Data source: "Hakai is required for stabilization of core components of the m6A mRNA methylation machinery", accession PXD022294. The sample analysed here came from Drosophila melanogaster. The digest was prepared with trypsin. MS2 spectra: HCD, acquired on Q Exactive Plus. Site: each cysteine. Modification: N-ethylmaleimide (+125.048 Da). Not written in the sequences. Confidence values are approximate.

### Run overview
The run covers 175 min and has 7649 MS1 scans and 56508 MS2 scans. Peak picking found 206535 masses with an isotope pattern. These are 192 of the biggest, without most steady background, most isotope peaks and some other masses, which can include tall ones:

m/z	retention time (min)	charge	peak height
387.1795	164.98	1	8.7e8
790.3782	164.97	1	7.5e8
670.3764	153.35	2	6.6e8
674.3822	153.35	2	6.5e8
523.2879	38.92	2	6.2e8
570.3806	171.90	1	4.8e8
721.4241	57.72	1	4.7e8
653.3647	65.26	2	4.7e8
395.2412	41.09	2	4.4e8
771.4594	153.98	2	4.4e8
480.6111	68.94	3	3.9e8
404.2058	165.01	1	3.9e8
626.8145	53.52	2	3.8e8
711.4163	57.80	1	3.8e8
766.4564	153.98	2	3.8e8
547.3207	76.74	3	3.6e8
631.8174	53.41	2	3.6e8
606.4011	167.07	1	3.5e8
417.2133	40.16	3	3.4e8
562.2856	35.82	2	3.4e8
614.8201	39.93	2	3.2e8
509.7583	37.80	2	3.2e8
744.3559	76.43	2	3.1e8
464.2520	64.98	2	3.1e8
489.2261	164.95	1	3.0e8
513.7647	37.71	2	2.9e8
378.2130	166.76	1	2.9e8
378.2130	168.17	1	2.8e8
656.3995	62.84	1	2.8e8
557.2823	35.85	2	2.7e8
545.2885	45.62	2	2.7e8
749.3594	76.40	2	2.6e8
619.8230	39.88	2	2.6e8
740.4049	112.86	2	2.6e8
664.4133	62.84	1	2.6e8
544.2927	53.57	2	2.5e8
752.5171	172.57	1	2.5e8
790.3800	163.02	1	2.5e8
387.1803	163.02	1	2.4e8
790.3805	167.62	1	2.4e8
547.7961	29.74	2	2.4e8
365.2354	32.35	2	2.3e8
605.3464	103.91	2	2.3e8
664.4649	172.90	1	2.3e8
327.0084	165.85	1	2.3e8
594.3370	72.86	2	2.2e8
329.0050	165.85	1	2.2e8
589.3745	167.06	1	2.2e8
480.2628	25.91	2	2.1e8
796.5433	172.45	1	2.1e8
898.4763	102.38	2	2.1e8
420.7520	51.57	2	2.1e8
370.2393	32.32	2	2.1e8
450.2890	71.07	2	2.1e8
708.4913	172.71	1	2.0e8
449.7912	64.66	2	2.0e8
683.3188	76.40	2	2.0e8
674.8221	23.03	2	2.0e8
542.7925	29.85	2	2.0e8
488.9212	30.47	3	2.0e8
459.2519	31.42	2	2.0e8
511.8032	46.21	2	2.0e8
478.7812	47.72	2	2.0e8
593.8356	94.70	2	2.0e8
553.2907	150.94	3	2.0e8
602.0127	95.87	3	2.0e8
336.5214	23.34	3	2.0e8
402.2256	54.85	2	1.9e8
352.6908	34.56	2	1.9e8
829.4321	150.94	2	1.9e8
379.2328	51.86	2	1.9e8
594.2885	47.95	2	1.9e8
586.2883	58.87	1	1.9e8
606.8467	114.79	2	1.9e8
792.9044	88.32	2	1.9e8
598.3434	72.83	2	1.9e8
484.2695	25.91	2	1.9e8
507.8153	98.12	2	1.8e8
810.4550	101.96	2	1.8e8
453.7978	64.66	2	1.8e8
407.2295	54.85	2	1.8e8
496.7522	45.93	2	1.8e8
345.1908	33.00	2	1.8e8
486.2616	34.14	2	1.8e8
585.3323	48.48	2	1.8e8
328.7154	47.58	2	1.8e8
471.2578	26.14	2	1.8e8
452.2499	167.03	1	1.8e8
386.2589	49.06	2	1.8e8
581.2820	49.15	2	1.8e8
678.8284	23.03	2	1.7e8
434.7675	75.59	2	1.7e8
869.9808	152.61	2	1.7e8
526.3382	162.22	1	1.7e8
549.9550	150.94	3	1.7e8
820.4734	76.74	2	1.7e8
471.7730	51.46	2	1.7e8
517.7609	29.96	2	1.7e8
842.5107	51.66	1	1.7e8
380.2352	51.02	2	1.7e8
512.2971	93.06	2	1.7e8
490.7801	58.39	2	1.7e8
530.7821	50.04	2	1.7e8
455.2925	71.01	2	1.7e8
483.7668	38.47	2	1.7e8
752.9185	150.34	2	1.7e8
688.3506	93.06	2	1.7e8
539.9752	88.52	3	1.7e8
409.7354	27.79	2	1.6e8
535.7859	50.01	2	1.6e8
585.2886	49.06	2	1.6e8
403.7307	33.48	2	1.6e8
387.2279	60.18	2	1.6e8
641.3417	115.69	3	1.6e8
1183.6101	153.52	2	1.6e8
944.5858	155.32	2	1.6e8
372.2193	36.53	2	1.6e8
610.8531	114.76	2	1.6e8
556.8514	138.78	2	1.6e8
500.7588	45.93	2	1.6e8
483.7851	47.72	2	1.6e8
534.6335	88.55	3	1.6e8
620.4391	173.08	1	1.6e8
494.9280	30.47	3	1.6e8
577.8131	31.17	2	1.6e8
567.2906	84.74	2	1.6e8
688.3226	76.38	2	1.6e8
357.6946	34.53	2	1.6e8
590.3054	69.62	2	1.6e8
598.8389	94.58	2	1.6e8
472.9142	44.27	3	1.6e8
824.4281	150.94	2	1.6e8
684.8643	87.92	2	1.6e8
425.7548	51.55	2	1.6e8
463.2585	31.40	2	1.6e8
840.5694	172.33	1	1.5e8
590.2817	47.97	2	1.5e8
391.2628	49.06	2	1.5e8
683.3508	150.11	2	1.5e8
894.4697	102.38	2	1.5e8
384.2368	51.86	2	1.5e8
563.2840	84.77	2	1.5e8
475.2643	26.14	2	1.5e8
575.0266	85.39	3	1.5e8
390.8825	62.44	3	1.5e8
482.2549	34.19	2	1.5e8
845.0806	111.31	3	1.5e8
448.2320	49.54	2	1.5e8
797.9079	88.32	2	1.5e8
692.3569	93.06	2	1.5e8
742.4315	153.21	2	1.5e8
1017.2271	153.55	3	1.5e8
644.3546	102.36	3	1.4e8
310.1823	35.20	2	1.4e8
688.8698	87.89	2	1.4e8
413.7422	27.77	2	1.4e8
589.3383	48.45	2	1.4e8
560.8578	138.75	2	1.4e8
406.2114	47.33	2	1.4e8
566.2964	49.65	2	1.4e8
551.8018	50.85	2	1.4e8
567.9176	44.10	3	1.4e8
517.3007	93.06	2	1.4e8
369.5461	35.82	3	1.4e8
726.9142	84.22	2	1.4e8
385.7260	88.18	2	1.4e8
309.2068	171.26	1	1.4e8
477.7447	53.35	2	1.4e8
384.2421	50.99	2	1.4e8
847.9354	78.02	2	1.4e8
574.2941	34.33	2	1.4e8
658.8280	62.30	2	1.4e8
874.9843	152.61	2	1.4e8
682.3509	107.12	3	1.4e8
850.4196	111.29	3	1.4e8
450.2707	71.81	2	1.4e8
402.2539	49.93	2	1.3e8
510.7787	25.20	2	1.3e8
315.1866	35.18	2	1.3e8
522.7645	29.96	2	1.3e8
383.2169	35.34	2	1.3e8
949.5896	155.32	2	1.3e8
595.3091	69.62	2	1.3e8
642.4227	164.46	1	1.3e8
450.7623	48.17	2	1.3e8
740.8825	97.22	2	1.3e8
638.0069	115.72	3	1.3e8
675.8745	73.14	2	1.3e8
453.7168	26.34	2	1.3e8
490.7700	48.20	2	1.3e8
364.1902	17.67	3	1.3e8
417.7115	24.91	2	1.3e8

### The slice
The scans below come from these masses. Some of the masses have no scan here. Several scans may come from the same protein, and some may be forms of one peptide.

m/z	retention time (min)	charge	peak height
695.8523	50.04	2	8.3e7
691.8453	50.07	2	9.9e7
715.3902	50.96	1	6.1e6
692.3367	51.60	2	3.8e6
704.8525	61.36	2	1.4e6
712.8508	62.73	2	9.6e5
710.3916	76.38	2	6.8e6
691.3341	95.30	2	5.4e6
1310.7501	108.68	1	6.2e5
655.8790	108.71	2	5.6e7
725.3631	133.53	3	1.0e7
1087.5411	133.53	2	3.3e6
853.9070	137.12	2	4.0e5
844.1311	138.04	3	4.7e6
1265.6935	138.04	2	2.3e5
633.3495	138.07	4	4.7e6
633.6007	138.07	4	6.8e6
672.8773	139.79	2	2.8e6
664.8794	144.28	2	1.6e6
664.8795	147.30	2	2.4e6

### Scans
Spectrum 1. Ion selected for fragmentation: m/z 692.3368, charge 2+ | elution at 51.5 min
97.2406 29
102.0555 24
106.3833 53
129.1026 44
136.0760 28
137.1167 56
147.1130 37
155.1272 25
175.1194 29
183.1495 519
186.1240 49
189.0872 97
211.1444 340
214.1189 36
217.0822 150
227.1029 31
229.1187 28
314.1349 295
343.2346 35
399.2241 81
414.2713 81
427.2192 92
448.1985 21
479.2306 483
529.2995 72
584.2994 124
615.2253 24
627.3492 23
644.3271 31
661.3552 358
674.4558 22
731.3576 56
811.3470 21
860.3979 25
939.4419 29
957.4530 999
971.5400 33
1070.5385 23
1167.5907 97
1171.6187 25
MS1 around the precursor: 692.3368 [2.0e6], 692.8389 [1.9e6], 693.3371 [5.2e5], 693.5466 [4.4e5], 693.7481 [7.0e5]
Marked peaks: 147.1130 -> y1 | 343.2346 -> y3 | 414.2713 -> y4 | 529.2995 -> y5 | 644.3271 -> y6 | 731.3576 -> y7 | 860.3979 -> y8 | 957.4530 -> y9 | 479.2306 -> y9^2+ | 1070.5385 -> y10 | 1167.5907 -> y11 | 584.2994 -> y11^2+ | 217.0822 -> b2 | 314.1349 -> b3 | 427.2192 -> b4 | 129.1026 -> y1-H2O | 939.4419 -> y9-H2O | 189.0872 -> a2 | 399.2241 -> a4 | 183.1495 -> int PI-CO | 211.1444 -> int PI | 227.1029 -> int EP | 615.2253 -> int PESN[+0.9840]DA | 102.0555 -> imm(E)
Rank 1: SEPIPESN[+0.9840]DAPVK
How sure: near certain, 99%
From: Protein disulfide-isomerase (ERp60, Q3YMU0)

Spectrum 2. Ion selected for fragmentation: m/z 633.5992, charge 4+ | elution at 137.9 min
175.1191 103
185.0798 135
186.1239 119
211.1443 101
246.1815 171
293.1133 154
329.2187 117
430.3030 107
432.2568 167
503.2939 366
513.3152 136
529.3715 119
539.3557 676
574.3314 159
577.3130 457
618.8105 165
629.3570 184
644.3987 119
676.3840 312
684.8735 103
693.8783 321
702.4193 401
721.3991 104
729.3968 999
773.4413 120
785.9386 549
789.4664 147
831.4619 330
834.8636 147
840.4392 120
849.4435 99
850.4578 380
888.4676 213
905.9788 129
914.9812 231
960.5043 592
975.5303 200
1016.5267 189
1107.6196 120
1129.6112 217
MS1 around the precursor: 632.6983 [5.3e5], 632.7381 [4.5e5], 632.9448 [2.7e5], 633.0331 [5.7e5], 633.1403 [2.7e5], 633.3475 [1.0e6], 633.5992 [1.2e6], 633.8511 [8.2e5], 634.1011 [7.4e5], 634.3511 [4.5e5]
Marked peaks: 246.1815 -> y2 | 430.3030 -> y4 | 529.3715 -> y5 | 644.3987 -> y6 | 773.4413 -> y7 | 888.4676 -> y8 | 1016.5267 -> y9 | 1129.6112 -> y10 | 629.3570 -> y11^2+ | 693.8783 -> y12^2+ | 729.3968 -> y13^2+ | 785.9386 -> y14^2+ | 850.4578 -> y15^2+ | 914.9812 -> y16^2+ | 329.2187 -> b3 | 539.3557 -> b5 | 702.4193 -> b6 | 831.4619 -> b7 | 960.5043 -> b8 | 684.8735 -> y12-H2O^2+ | 905.9788 -> y16-H2O^2+ | 211.1443 -> int PI | 293.1133 -> int YE
Rank 1: KLSPIYEELAEKLQDEDVAIVK picked at isotope +1
How sure: near certain, 99%
From: Protein disulfide-isomerase (ERp60, Q3YMU0)

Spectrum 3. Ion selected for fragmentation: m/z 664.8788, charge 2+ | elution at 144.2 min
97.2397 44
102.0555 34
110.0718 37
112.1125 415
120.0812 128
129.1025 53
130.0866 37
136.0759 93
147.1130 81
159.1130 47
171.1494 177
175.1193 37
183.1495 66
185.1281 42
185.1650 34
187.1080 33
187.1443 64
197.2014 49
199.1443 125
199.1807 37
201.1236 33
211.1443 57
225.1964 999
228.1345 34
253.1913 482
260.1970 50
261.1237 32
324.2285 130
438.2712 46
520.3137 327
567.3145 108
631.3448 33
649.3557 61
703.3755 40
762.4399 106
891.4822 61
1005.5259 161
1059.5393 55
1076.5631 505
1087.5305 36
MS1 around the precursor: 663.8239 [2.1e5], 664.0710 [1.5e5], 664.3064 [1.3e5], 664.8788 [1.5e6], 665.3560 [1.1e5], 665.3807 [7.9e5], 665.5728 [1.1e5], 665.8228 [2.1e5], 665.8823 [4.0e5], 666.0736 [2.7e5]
Marked peaks: 147.1130 -> y1 | 260.1970 -> y2 | 520.3137 -> y4 | 649.3557 -> y5 | 762.4399 -> y6 | 891.4822 -> y7 | 1005.5259 -> y8 | 1076.5631 -> y9 | 253.1913 -> b2 | 324.2285 -> b3 | 438.2712 -> b4 | 567.3145 -> b5 | 129.1025 -> y1-H2O | 130.0866 -> y1-NH3 | 631.3448 -> y5-H2O | 1059.5393 -> y9-NH3 | 112.1125 -> a1 | 225.1964 -> a2 | 185.1281 -> int LA | 261.1237 -> int PY | 102.0555 -> imm(E) | 136.0759 -> imm(Y)
Rank 1: [+26.0157]-LLANELEPYIK
How sure: likely, 80%
From: Protein disulfide-isomerase (ERp60, Q3YMU0), if the peptide is right

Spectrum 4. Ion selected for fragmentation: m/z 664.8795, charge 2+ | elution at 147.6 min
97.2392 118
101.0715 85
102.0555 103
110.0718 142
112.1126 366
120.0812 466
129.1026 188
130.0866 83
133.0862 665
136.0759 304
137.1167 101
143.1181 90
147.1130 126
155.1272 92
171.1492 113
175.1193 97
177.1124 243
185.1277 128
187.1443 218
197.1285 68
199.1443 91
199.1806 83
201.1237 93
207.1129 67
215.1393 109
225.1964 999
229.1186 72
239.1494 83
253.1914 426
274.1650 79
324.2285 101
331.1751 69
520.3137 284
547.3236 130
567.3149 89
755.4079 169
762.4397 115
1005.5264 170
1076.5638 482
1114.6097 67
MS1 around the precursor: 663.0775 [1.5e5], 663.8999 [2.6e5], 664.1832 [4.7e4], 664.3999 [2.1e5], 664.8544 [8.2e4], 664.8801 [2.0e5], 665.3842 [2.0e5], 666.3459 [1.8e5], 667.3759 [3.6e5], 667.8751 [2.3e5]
Marked peaks: 147.1130 -> y1 | 520.3137 -> y4 | 762.4397 -> y6 | 1005.5264 -> y8 | 1076.5638 -> y9 | 253.1914 -> b2 | 324.2285 -> b3 | 567.3149 -> b5 | 129.1026 -> y1-H2O | 130.0866 -> y1-NH3 | 112.1126 -> a1 | 225.1964 -> a2 | 185.1277 -> int LA | 102.0555 -> imm(E) | 136.0759 -> imm(Y)
Rank 1: [+26.0157]-LLANELEPYIK
How sure: likely, 75%
From: Protein disulfide-isomerase (ERp60, Q3YMU0), if the peptide is right

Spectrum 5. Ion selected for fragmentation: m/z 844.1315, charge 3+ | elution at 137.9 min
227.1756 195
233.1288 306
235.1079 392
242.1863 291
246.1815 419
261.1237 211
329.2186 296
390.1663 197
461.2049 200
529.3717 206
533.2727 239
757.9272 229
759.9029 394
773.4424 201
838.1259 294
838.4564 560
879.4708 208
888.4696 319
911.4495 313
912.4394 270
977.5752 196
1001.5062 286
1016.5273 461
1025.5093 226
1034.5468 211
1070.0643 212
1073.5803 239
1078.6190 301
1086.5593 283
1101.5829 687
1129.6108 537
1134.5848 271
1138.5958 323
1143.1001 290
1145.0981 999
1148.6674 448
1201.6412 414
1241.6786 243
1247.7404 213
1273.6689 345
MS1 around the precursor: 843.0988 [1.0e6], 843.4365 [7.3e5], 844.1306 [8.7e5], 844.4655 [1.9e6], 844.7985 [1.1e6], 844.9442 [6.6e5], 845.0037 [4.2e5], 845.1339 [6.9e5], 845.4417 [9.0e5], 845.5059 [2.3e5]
Marked peaks: 246.1815 -> y2 | 529.3717 -> y5 | 773.4424 -> y7 | 888.4696 -> y8 | 1016.5273 -> y9 | 1129.6108 -> y10 | 1101.5829 -> y19^2+ | 1145.0981 -> y20^2+ | 1201.6412 -> y21^2+ | 242.1863 -> b2 | 329.2186 -> b3 | 1073.5803 -> b9 | 1273.6689 -> b11 | 757.9272 -> b13^2+ | 879.4708 -> b15^2+ | 1001.5062 -> b17^2+ | 1086.5593 -> b19^2+ | 1143.1001 -> b20^2+ | 1134.5848 -> b20-NH3^2+ | 838.1259 -> p-H2O^3+ | 838.4564 -> p-NH3^3+
Rank 1: KLSPIYEELAEKLQDEDVAIVK
How sure: near certain, 99%
From: Protein disulfide-isomerase (ERp60, Q3YMU0)

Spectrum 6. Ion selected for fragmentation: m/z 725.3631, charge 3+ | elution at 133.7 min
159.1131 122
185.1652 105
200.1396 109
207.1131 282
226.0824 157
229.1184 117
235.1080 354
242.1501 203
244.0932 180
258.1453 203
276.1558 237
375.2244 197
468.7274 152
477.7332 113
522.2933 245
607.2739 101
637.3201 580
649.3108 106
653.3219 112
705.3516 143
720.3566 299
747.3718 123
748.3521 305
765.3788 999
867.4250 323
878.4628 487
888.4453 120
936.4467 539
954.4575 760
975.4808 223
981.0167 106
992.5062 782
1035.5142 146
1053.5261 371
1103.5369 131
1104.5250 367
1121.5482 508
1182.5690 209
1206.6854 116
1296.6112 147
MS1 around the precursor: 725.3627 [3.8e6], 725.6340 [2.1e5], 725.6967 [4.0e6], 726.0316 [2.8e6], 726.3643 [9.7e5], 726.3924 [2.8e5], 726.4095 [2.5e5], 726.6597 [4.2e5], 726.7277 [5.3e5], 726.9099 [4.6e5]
Marked peaks: 276.1558 -> y2 | 375.2244 -> y3 | 522.2933 -> y4 | 637.3201 -> y5 | 765.3788 -> y6 | 878.4628 -> y7 | 992.5062 -> y8 | 1121.5482 -> y9 | 235.1080 -> b2 | 720.3566 -> b6 | 867.4250 -> b7 | 954.4575 -> b8 | 477.7332 -> b8^2+ | 1053.5261 -> b9 | 1182.5690 -> b10 | 1296.6112 -> b11 | 705.3516 -> b12^2+ | 258.1453 -> y2-H2O | 747.3718 -> y6-H2O | 748.3521 -> y6-NH3 | 975.4808 -> y8-NH3 | 1103.5369 -> y9-H2O | 1104.5250 -> y9-NH3 | 936.4467 -> b8-H2O | 468.7274 -> b8-H2O^2+ | 1035.5142 -> b9-H2O | 207.1131 -> a2 | 226.0824 -> int EN-H2O | 229.1184 -> int VE | 242.1501 -> int LQ | 244.0932 -> int EN
Rank 1: YALKDEFSVENLQDFVEK
How sure: near certain, 99%
From: Protein disulfide-isomerase (ERp60, Q3YMU0)

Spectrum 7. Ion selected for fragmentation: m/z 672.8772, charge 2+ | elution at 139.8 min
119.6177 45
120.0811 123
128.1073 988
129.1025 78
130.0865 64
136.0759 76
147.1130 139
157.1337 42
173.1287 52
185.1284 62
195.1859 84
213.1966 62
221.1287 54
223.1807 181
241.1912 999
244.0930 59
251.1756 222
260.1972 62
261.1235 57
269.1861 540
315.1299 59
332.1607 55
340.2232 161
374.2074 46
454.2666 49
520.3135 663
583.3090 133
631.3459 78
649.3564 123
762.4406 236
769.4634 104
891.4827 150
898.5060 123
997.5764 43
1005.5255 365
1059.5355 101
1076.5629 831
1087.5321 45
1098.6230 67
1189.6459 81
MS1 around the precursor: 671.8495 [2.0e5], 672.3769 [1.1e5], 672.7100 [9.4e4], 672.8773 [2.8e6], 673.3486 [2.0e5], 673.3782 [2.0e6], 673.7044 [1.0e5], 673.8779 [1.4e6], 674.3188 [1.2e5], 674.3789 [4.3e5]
Marked peaks: 147.1130 -> y1 | 260.1972 -> y2 | 520.3135 -> y4 | 649.3564 -> y5 | 762.4406 -> y6 | 891.4827 -> y7 | 1005.5255 -> y8 | 1076.5629 -> y9 | 1189.6459 -> y10 | 269.1861 -> b2 | 340.2232 -> b3 | 454.2666 -> b4 | 583.3090 -> b5 | 129.1025 -> y1-H2O | 130.0865 -> y1-NH3 | 631.3459 -> y5-H2O | 1059.5355 -> y9-NH3 | 251.1756 -> b2-H2O | 128.1073 -> a1 | 241.1912 -> a2 | 157.1337 -> int LA-CO | 185.1284 -> int LA | 244.0930 -> int NE | 261.1235 -> int PY | 315.1299 -> int ANE | 374.2074 -> int PYI | 136.0759 -> imm(Y)
Rank 1: [+42.0106]-LLANELEPYIK
How sure: very likely, 85%
From: Protein disulfide-isomerase (ERp60, Q3YMU0)

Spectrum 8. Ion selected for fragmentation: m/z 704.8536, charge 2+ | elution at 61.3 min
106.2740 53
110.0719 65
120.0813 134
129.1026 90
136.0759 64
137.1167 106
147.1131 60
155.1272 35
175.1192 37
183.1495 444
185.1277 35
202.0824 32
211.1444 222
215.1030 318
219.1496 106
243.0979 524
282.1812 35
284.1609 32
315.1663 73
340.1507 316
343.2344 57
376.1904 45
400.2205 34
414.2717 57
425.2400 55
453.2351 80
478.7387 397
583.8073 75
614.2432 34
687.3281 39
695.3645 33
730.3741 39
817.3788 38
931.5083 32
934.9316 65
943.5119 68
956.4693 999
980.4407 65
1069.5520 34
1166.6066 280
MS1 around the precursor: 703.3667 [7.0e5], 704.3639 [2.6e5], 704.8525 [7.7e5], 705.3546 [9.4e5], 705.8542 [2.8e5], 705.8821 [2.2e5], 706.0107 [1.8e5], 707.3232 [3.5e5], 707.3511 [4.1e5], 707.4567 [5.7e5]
Against scan 1, this peptide measures about 25.03 Da heavier. The peaks in common include that scan's y1, y3 and y4.
Marked peaks: 147.1131 -> y1 | 343.2344 -> y3 | 414.2717 -> y4 | 730.3741 -> y7 | 956.4693 -> y9 | 478.7387 -> y9^2+ | 1069.5520 -> y10 | 1166.6066 -> y11 | 583.8073 -> y11^2+ | 243.0979 -> b2 | 340.1507 -> b3 | 453.2351 -> b4 | 129.1026 -> y1-H2O | 215.1030 -> a2 | 425.2400 -> a4 | 183.1495 -> int PI-CO | 202.0824 -> int SN | 211.1444 -> int PI | 614.2432 -> int PESNDA
Rank 1: [+26.0157]-SEPIPESNDAPVK
How sure: very likely, 85%
From: Protein disulfide-isomerase (ERp60, Q3YMU0)

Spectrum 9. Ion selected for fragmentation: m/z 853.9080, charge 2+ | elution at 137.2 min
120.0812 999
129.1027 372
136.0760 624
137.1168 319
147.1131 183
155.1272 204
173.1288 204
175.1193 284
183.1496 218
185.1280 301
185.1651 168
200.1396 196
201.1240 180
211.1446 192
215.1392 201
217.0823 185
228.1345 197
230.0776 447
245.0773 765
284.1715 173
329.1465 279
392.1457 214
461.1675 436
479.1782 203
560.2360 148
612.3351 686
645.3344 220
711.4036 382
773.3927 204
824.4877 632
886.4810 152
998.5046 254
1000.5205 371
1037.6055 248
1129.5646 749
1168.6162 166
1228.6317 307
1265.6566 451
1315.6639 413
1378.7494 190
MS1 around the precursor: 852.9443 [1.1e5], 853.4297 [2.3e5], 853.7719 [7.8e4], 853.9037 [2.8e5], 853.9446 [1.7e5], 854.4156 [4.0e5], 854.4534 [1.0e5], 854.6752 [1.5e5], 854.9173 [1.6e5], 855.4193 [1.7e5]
Marked peaks: 155.1272 -> y1 | 284.1715 -> y2 | 645.3344 -> y5 | 773.3927 -> y6 | 886.4810 -> y7 | 1000.5205 -> y8 | 1129.5646 -> y9 | 1228.6317 -> y10 | 1315.6639 -> y11 | 245.0773 -> b2 | 392.1457 -> b3 | 479.1782 -> b4 | 137.1168 -> y1-H2O | 461.1675 -> b4-H2O | 560.2360 -> b5-H2O | 217.0823 -> a2 | 200.1396 -> int NL-CO | 228.1345 -> int NL | 120.0812 -> imm(F)
Rank 1: DEFSVENLQDFVEK[+8.0142]
How sure: near certain, 99%
From: Protein disulfide-isomerase (ERp60, Q3YMU0)

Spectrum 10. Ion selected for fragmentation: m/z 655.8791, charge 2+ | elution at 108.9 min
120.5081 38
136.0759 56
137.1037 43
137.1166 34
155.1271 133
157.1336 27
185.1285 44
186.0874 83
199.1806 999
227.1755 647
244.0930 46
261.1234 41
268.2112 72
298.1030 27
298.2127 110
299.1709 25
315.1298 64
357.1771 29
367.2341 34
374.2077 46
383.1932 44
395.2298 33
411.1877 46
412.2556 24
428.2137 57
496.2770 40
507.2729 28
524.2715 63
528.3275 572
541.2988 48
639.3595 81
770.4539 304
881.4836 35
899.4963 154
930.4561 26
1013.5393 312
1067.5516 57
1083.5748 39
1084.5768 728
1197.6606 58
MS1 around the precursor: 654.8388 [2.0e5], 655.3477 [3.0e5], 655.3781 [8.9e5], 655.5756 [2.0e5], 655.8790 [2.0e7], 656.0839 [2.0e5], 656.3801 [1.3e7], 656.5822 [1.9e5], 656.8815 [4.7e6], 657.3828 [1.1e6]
Marked peaks: 155.1271 -> y1 | 268.2112 -> y2 | 528.3275 -> y4 | 770.4539 -> y6 | 899.4963 -> y7 | 1013.5393 -> y8 | 507.2729 -> y8^2+ | 1084.5768 -> y9 | 1197.6606 -> y10 | 227.1755 -> b2 | 298.2127 -> b3 | 412.2556 -> b4 | 541.2988 -> b5 | 137.1166 -> y1-H2O | 639.3595 -> y5-H2O | 881.4836 -> y7-H2O | 1067.5516 -> y9-NH3 | 395.2298 -> b4-NH3 | 524.2715 -> b5-NH3 | 199.1806 -> a2 | 157.1336 -> int LA-CO | 185.1285 -> int LA | 186.0874 -> int AN | 244.0930 -> int NE | 261.1234 -> int PY | 299.1709 -> int LAN | 315.1298 -> int ANE | 357.1771 -> int NEL | 374.2077 -> int PYI | 428.2137 -> int LANE | 136.0759 -> imm(Y)
Rank 1: LLANELEPYIK[+8.0142]
How sure: near certain, 99%
From: Protein disulfide-isomerase (ERp60, Q3YMU0)

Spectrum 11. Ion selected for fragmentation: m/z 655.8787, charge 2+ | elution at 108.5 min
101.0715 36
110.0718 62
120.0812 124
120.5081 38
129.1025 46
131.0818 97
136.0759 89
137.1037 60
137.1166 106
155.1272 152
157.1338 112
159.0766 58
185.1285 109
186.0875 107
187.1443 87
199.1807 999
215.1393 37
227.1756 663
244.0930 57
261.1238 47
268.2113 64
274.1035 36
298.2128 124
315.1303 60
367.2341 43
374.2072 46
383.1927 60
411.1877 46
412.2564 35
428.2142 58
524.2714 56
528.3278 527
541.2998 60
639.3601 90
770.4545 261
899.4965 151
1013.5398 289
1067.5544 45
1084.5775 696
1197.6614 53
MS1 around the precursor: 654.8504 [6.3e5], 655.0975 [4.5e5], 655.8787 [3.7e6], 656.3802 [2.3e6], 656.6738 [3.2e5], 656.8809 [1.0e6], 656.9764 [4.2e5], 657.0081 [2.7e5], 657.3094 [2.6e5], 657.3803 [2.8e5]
Same precursor as scan 10 and at about the same time. Recurring here: that scan's y1, y2, y4, y6, y7, y8, y9 and y10.
Marked peaks: 155.1272 -> y1 | 268.2113 -> y2 | 528.3278 -> y4 | 770.4545 -> y6 | 899.4965 -> y7 | 1013.5398 -> y8 | 1084.5775 -> y9 | 1197.6614 -> y10 | 227.1756 -> b2 | 298.2128 -> b3 | 412.2564 -> b4 | 541.2998 -> b5 | 137.1166 -> y1-H2O | 639.3601 -> y5-H2O | 1067.5544 -> y9-NH3 | 524.2714 -> b5-NH3 | 199.1807 -> a2 | 157.1338 -> int LA-CO | 185.1285 -> int LA | 186.0875 -> int AN | 244.0930 -> int NE | 261.1238 -> int PY | 315.1303 -> int ANE | 374.2072 -> int PYI | 428.2142 -> int LANE | 136.0759 -> imm(Y)
Rank 1: LLANELEPYIK[+8.0142]
How sure: near certain, 99%
From: Protein disulfide-isomerase (ERp60, Q3YMU0)

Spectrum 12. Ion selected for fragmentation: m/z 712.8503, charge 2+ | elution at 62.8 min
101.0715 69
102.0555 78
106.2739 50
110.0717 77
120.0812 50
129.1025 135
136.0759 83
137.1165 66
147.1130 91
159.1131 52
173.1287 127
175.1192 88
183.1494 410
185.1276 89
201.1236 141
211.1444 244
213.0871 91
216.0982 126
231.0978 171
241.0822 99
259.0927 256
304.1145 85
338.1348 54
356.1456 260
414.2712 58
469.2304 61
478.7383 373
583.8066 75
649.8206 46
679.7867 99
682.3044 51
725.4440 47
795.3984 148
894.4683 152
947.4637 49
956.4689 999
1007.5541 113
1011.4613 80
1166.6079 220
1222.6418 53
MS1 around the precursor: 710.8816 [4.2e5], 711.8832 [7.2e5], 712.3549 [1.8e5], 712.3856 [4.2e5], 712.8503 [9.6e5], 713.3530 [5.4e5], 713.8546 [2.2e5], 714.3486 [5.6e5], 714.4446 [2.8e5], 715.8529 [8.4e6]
Marked peaks: 147.1130 -> y1 | 414.2712 -> y4 | 956.4689 -> y9 | 478.7383 -> y9^2+ | 1166.6079 -> y11 | 583.8066 -> y11^2+ | 259.0927 -> b2 | 356.1456 -> b3 | 469.2304 -> b4 | 129.1025 -> y1-H2O | 241.0822 -> b2-H2O | 338.1348 -> b3-H2O | 102.0555 -> a1 | 231.0978 -> a2 | 183.1494 -> int PI-CO | 211.1444 -> int PI
Rank 1: [+42.0106]-SEPIPESNDAPVK
How sure: long shot, 35%
From: Protein disulfide-isomerase (ERp60, Q3YMU0), if the peptide is right

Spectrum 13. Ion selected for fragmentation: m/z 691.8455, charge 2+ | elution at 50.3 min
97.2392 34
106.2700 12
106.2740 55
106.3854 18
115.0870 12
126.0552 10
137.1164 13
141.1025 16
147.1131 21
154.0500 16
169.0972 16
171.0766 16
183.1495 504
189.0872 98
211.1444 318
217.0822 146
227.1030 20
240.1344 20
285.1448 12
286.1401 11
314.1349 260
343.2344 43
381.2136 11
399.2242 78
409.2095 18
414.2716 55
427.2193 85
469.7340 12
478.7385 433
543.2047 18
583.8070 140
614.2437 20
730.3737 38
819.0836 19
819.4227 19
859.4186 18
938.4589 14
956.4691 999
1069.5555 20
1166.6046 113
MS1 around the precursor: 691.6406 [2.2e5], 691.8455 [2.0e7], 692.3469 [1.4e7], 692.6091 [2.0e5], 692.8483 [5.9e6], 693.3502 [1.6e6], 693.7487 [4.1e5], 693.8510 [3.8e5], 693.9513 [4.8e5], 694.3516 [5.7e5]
Compared with scan 1, this peptide measures about 0.98 Da lighter. Shared peaks include scan 1's b2, b3, b4, y1, y3 and y4. Shifted by that mass, divided by the ion's charge: that scan's y7 to 730.3737, y8 to 859.4186, y9 to 956.4691, y9^2+ to 478.7385, y10 to 1069.5555.
Marked peaks: 147.1131 -> y1 | 343.2344 -> y3 | 414.2716 -> y4 | 730.3737 -> y7 | 859.4186 -> y8 | 956.4691 -> y9 | 478.7385 -> y9^2+ | 1069.5555 -> y10 | 1166.6046 -> y11 | 583.8070 -> y11^2+ | 217.0822 -> b2 | 314.1349 -> b3 | 427.2193 -> b4 | 938.4589 -> y9-H2O | 469.7340 -> y9-H2O^2+ | 409.2095 -> b4-H2O | 189.0872 -> a2 | 286.1401 -> a3 | 399.2242 -> a4 | 141.1025 -> int AP-CO | 169.0972 -> int AP | 183.1495 -> int PI-CO | 211.1444 -> int PI | 227.1030 -> int EP | 543.2047 -> int PESND | 614.2437 -> int PESNDA
Rank 1: SEPIPESNDAPVK
How sure: near certain, 99%
From: Protein disulfide-isomerase (ERp60, Q3YMU0)

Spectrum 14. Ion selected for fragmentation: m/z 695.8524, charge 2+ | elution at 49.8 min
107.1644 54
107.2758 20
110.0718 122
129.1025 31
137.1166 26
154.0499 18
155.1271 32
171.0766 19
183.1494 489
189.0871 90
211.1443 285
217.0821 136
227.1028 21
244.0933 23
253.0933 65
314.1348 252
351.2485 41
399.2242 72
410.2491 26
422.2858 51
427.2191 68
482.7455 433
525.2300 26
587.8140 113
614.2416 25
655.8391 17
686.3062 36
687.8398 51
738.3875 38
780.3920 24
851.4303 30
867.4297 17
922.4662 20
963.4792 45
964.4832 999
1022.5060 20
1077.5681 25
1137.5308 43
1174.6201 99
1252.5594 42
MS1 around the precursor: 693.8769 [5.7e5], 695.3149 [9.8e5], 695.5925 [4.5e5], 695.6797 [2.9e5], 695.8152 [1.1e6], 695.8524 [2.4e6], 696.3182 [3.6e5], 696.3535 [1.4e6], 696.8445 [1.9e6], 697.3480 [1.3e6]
Compared with scan 13, the neutral mass is about 8.01 Da heavier. Shared peaks include scan 13's b2, b3 and b4. Shifted by that mass: scan 13's y1 to 155.1271, y3 to 351.2485, y4 to 422.2858, y7 to 738.3875, y8 to 867.4297.
Marked peaks: 155.1271 -> y1 | 351.2485 -> y3 | 422.2858 -> y4 | 738.3875 -> y7 | 867.4297 -> y8 | 964.4832 -> y9 | 482.7455 -> y9^2+ | 1077.5681 -> y10 | 1174.6201 -> y11 | 587.8140 -> y11^2+ | 217.0821 -> b2 | 314.1348 -> b3 | 427.2191 -> b4 | 137.1166 -> y1-H2O | 189.0871 -> a2 | 399.2242 -> a4 | 183.1494 -> int PI-CO | 211.1443 -> int PI | 227.1028 -> int EP | 614.2416 -> int PESNDA
Rank 1: SEPIPESNDAPVK[+8.0142]
How sure: near certain, 99%
From: Protein disulfide-isomerase (ERp60, Q3YMU0)

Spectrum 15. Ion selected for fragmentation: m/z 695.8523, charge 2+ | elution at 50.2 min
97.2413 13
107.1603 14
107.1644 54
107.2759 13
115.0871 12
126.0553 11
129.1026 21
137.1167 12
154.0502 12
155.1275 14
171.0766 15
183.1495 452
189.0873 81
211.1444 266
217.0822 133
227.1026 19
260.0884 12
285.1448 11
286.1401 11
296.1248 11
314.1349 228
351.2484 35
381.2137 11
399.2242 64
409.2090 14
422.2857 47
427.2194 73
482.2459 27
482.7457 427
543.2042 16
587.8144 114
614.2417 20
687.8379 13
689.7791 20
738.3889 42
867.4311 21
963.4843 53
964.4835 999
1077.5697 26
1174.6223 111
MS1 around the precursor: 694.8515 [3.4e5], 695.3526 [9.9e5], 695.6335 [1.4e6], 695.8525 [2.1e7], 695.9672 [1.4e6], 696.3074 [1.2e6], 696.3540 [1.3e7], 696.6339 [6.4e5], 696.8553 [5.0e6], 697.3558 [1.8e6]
Same precursor as scan 14 and at about the same time. Shared peaks include scan 14's y4, y7, y8, y9, y9^2+, y10, y11 and y11^2+.
Marked peaks: 155.1275 -> y1 | 351.2484 -> y3 | 422.2857 -> y4 | 738.3889 -> y7 | 867.4311 -> y8 | 964.4835 -> y9 | 482.7457 -> y9^2+ | 1077.5697 -> y10 | 1174.6223 -> y11 | 587.8144 -> y11^2+ | 217.0822 -> b2 | 314.1349 -> b3 | 427.2194 -> b4 | 137.1167 -> y1-H2O | 296.1248 -> b3-H2O | 409.2090 -> b4-H2O | 189.0873 -> a2 | 286.1401 -> a3 | 399.2242 -> a4 | 183.1495 -> int PI-CO | 211.1444 -> int PI | 227.1026 -> int EP | 543.2042 -> int PESND | 614.2417 -> int PESNDA
Rank 1: SEPIPESNDAPVK[+8.0142]
How sure: near certain, 99%
From: Protein disulfide-isomerase (ERp60, Q3YMU0)

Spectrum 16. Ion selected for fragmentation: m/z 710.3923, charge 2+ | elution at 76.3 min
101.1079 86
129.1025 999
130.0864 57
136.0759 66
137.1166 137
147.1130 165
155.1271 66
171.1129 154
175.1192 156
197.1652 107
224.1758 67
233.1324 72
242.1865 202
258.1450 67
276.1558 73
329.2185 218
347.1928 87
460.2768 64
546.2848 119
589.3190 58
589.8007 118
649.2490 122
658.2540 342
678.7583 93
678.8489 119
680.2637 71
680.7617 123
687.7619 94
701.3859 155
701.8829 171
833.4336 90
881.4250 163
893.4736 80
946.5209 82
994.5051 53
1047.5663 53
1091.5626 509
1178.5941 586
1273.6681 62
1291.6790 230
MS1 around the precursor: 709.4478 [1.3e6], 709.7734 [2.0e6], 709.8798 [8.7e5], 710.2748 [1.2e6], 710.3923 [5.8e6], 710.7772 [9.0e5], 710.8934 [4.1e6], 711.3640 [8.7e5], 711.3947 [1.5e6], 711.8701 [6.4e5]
Relative to scan 5, the neutral mass is about 1110.60 Da lighter. The peaks in common include scan 5's b2, b3 and b11. Moved by the same mass, divided by the ion's charge: that scan's y19^2+ to 546.2848 (y9^2+ here), y20^2+ to 589.8007 (y10^2+ here).
Marked peaks: 147.1130 -> y1 | 276.1558 -> y2 | 347.1928 -> y3 | 460.2768 -> y4 | 589.3190 -> y5 | 881.4250 -> y7 | 994.5051 -> y8 | 1091.5626 -> y9 | 546.2848 -> y9^2+ | 1178.5941 -> y10 | 589.8007 -> y10^2+ | 1291.6790 -> y11 | 242.1865 -> b2 | 329.2185 -> b3 | 1273.6681 -> b11 | 129.1025 -> y1-H2O | 130.0864 -> y1-NH3 | 258.1450 -> y2-H2O | 224.1758 -> b2-H2O | 101.1079 -> a1 | 701.3859 -> p-H2O^2+ | 701.8829 -> p-NH3^2+ | 136.0759 -> imm(Y)
Rank 1: KLSPIYEELAEK
How sure: near certain, 99%
From: Protein disulfide-isomerase (ERp60, Q3YMU0)

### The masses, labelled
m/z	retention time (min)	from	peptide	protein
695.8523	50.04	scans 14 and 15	SEPIPESNDAPVK[+8.0142]	ERp60
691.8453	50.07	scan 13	SEPIPESNDAPVK	ERp60
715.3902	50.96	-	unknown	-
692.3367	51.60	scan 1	SEPIPESN[+0.9840]DAPVK	ERp60
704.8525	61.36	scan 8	[+26.0157]-SEPIPESNDAPVK	ERp60
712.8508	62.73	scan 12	[+42.0106]-SEPIPESNDAPVK (only a guess)	ERp60, if the peptide is right
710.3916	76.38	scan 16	KLSPIYEELAEK	ERp60
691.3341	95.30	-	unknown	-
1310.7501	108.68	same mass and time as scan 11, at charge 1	LLANELEPYIK[+8.0142]	ERp60
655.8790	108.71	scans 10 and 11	LLANELEPYIK[+8.0142]	ERp60
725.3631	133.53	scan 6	YALKDEFSVENLQDFVEK	ERp60
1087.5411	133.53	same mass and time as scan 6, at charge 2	YALKDEFSVENLQDFVEK	ERp60
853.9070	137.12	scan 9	DEFSVENLQDFVEK[+8.0142]	ERp60
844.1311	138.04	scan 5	KLSPIYEELAEKLQDEDVAIVK	ERp60
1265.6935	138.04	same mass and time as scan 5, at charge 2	KLSPIYEELAEKLQDEDVAIVK	ERp60
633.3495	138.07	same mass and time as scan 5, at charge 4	KLSPIYEELAEKLQDEDVAIVK	ERp60
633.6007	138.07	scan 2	KLSPIYEELAEKLQDEDVAIVK picked at isotope +1	ERp60
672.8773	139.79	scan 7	[+42.0106]-LLANELEPYIK	ERp60
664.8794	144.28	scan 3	[+26.0157]-LLANELEPYIK (uncertain)	ERp60, if the peptide is right
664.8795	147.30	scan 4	[+26.0157]-LLANELEPYIK (uncertain)	ERp60, if the peptide is right

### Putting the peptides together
- Scans 1, 2, 5, 6, 7, 8, 9, 10, 11, 13, 14, 15 and 16: 6 peptides of Protein disulfide-isomerase (ERp60, Q3YMU0). These scans cover residues 326-367 and 399-420 of its 489 residues. Scans 3, 4 and 12 may belong here too.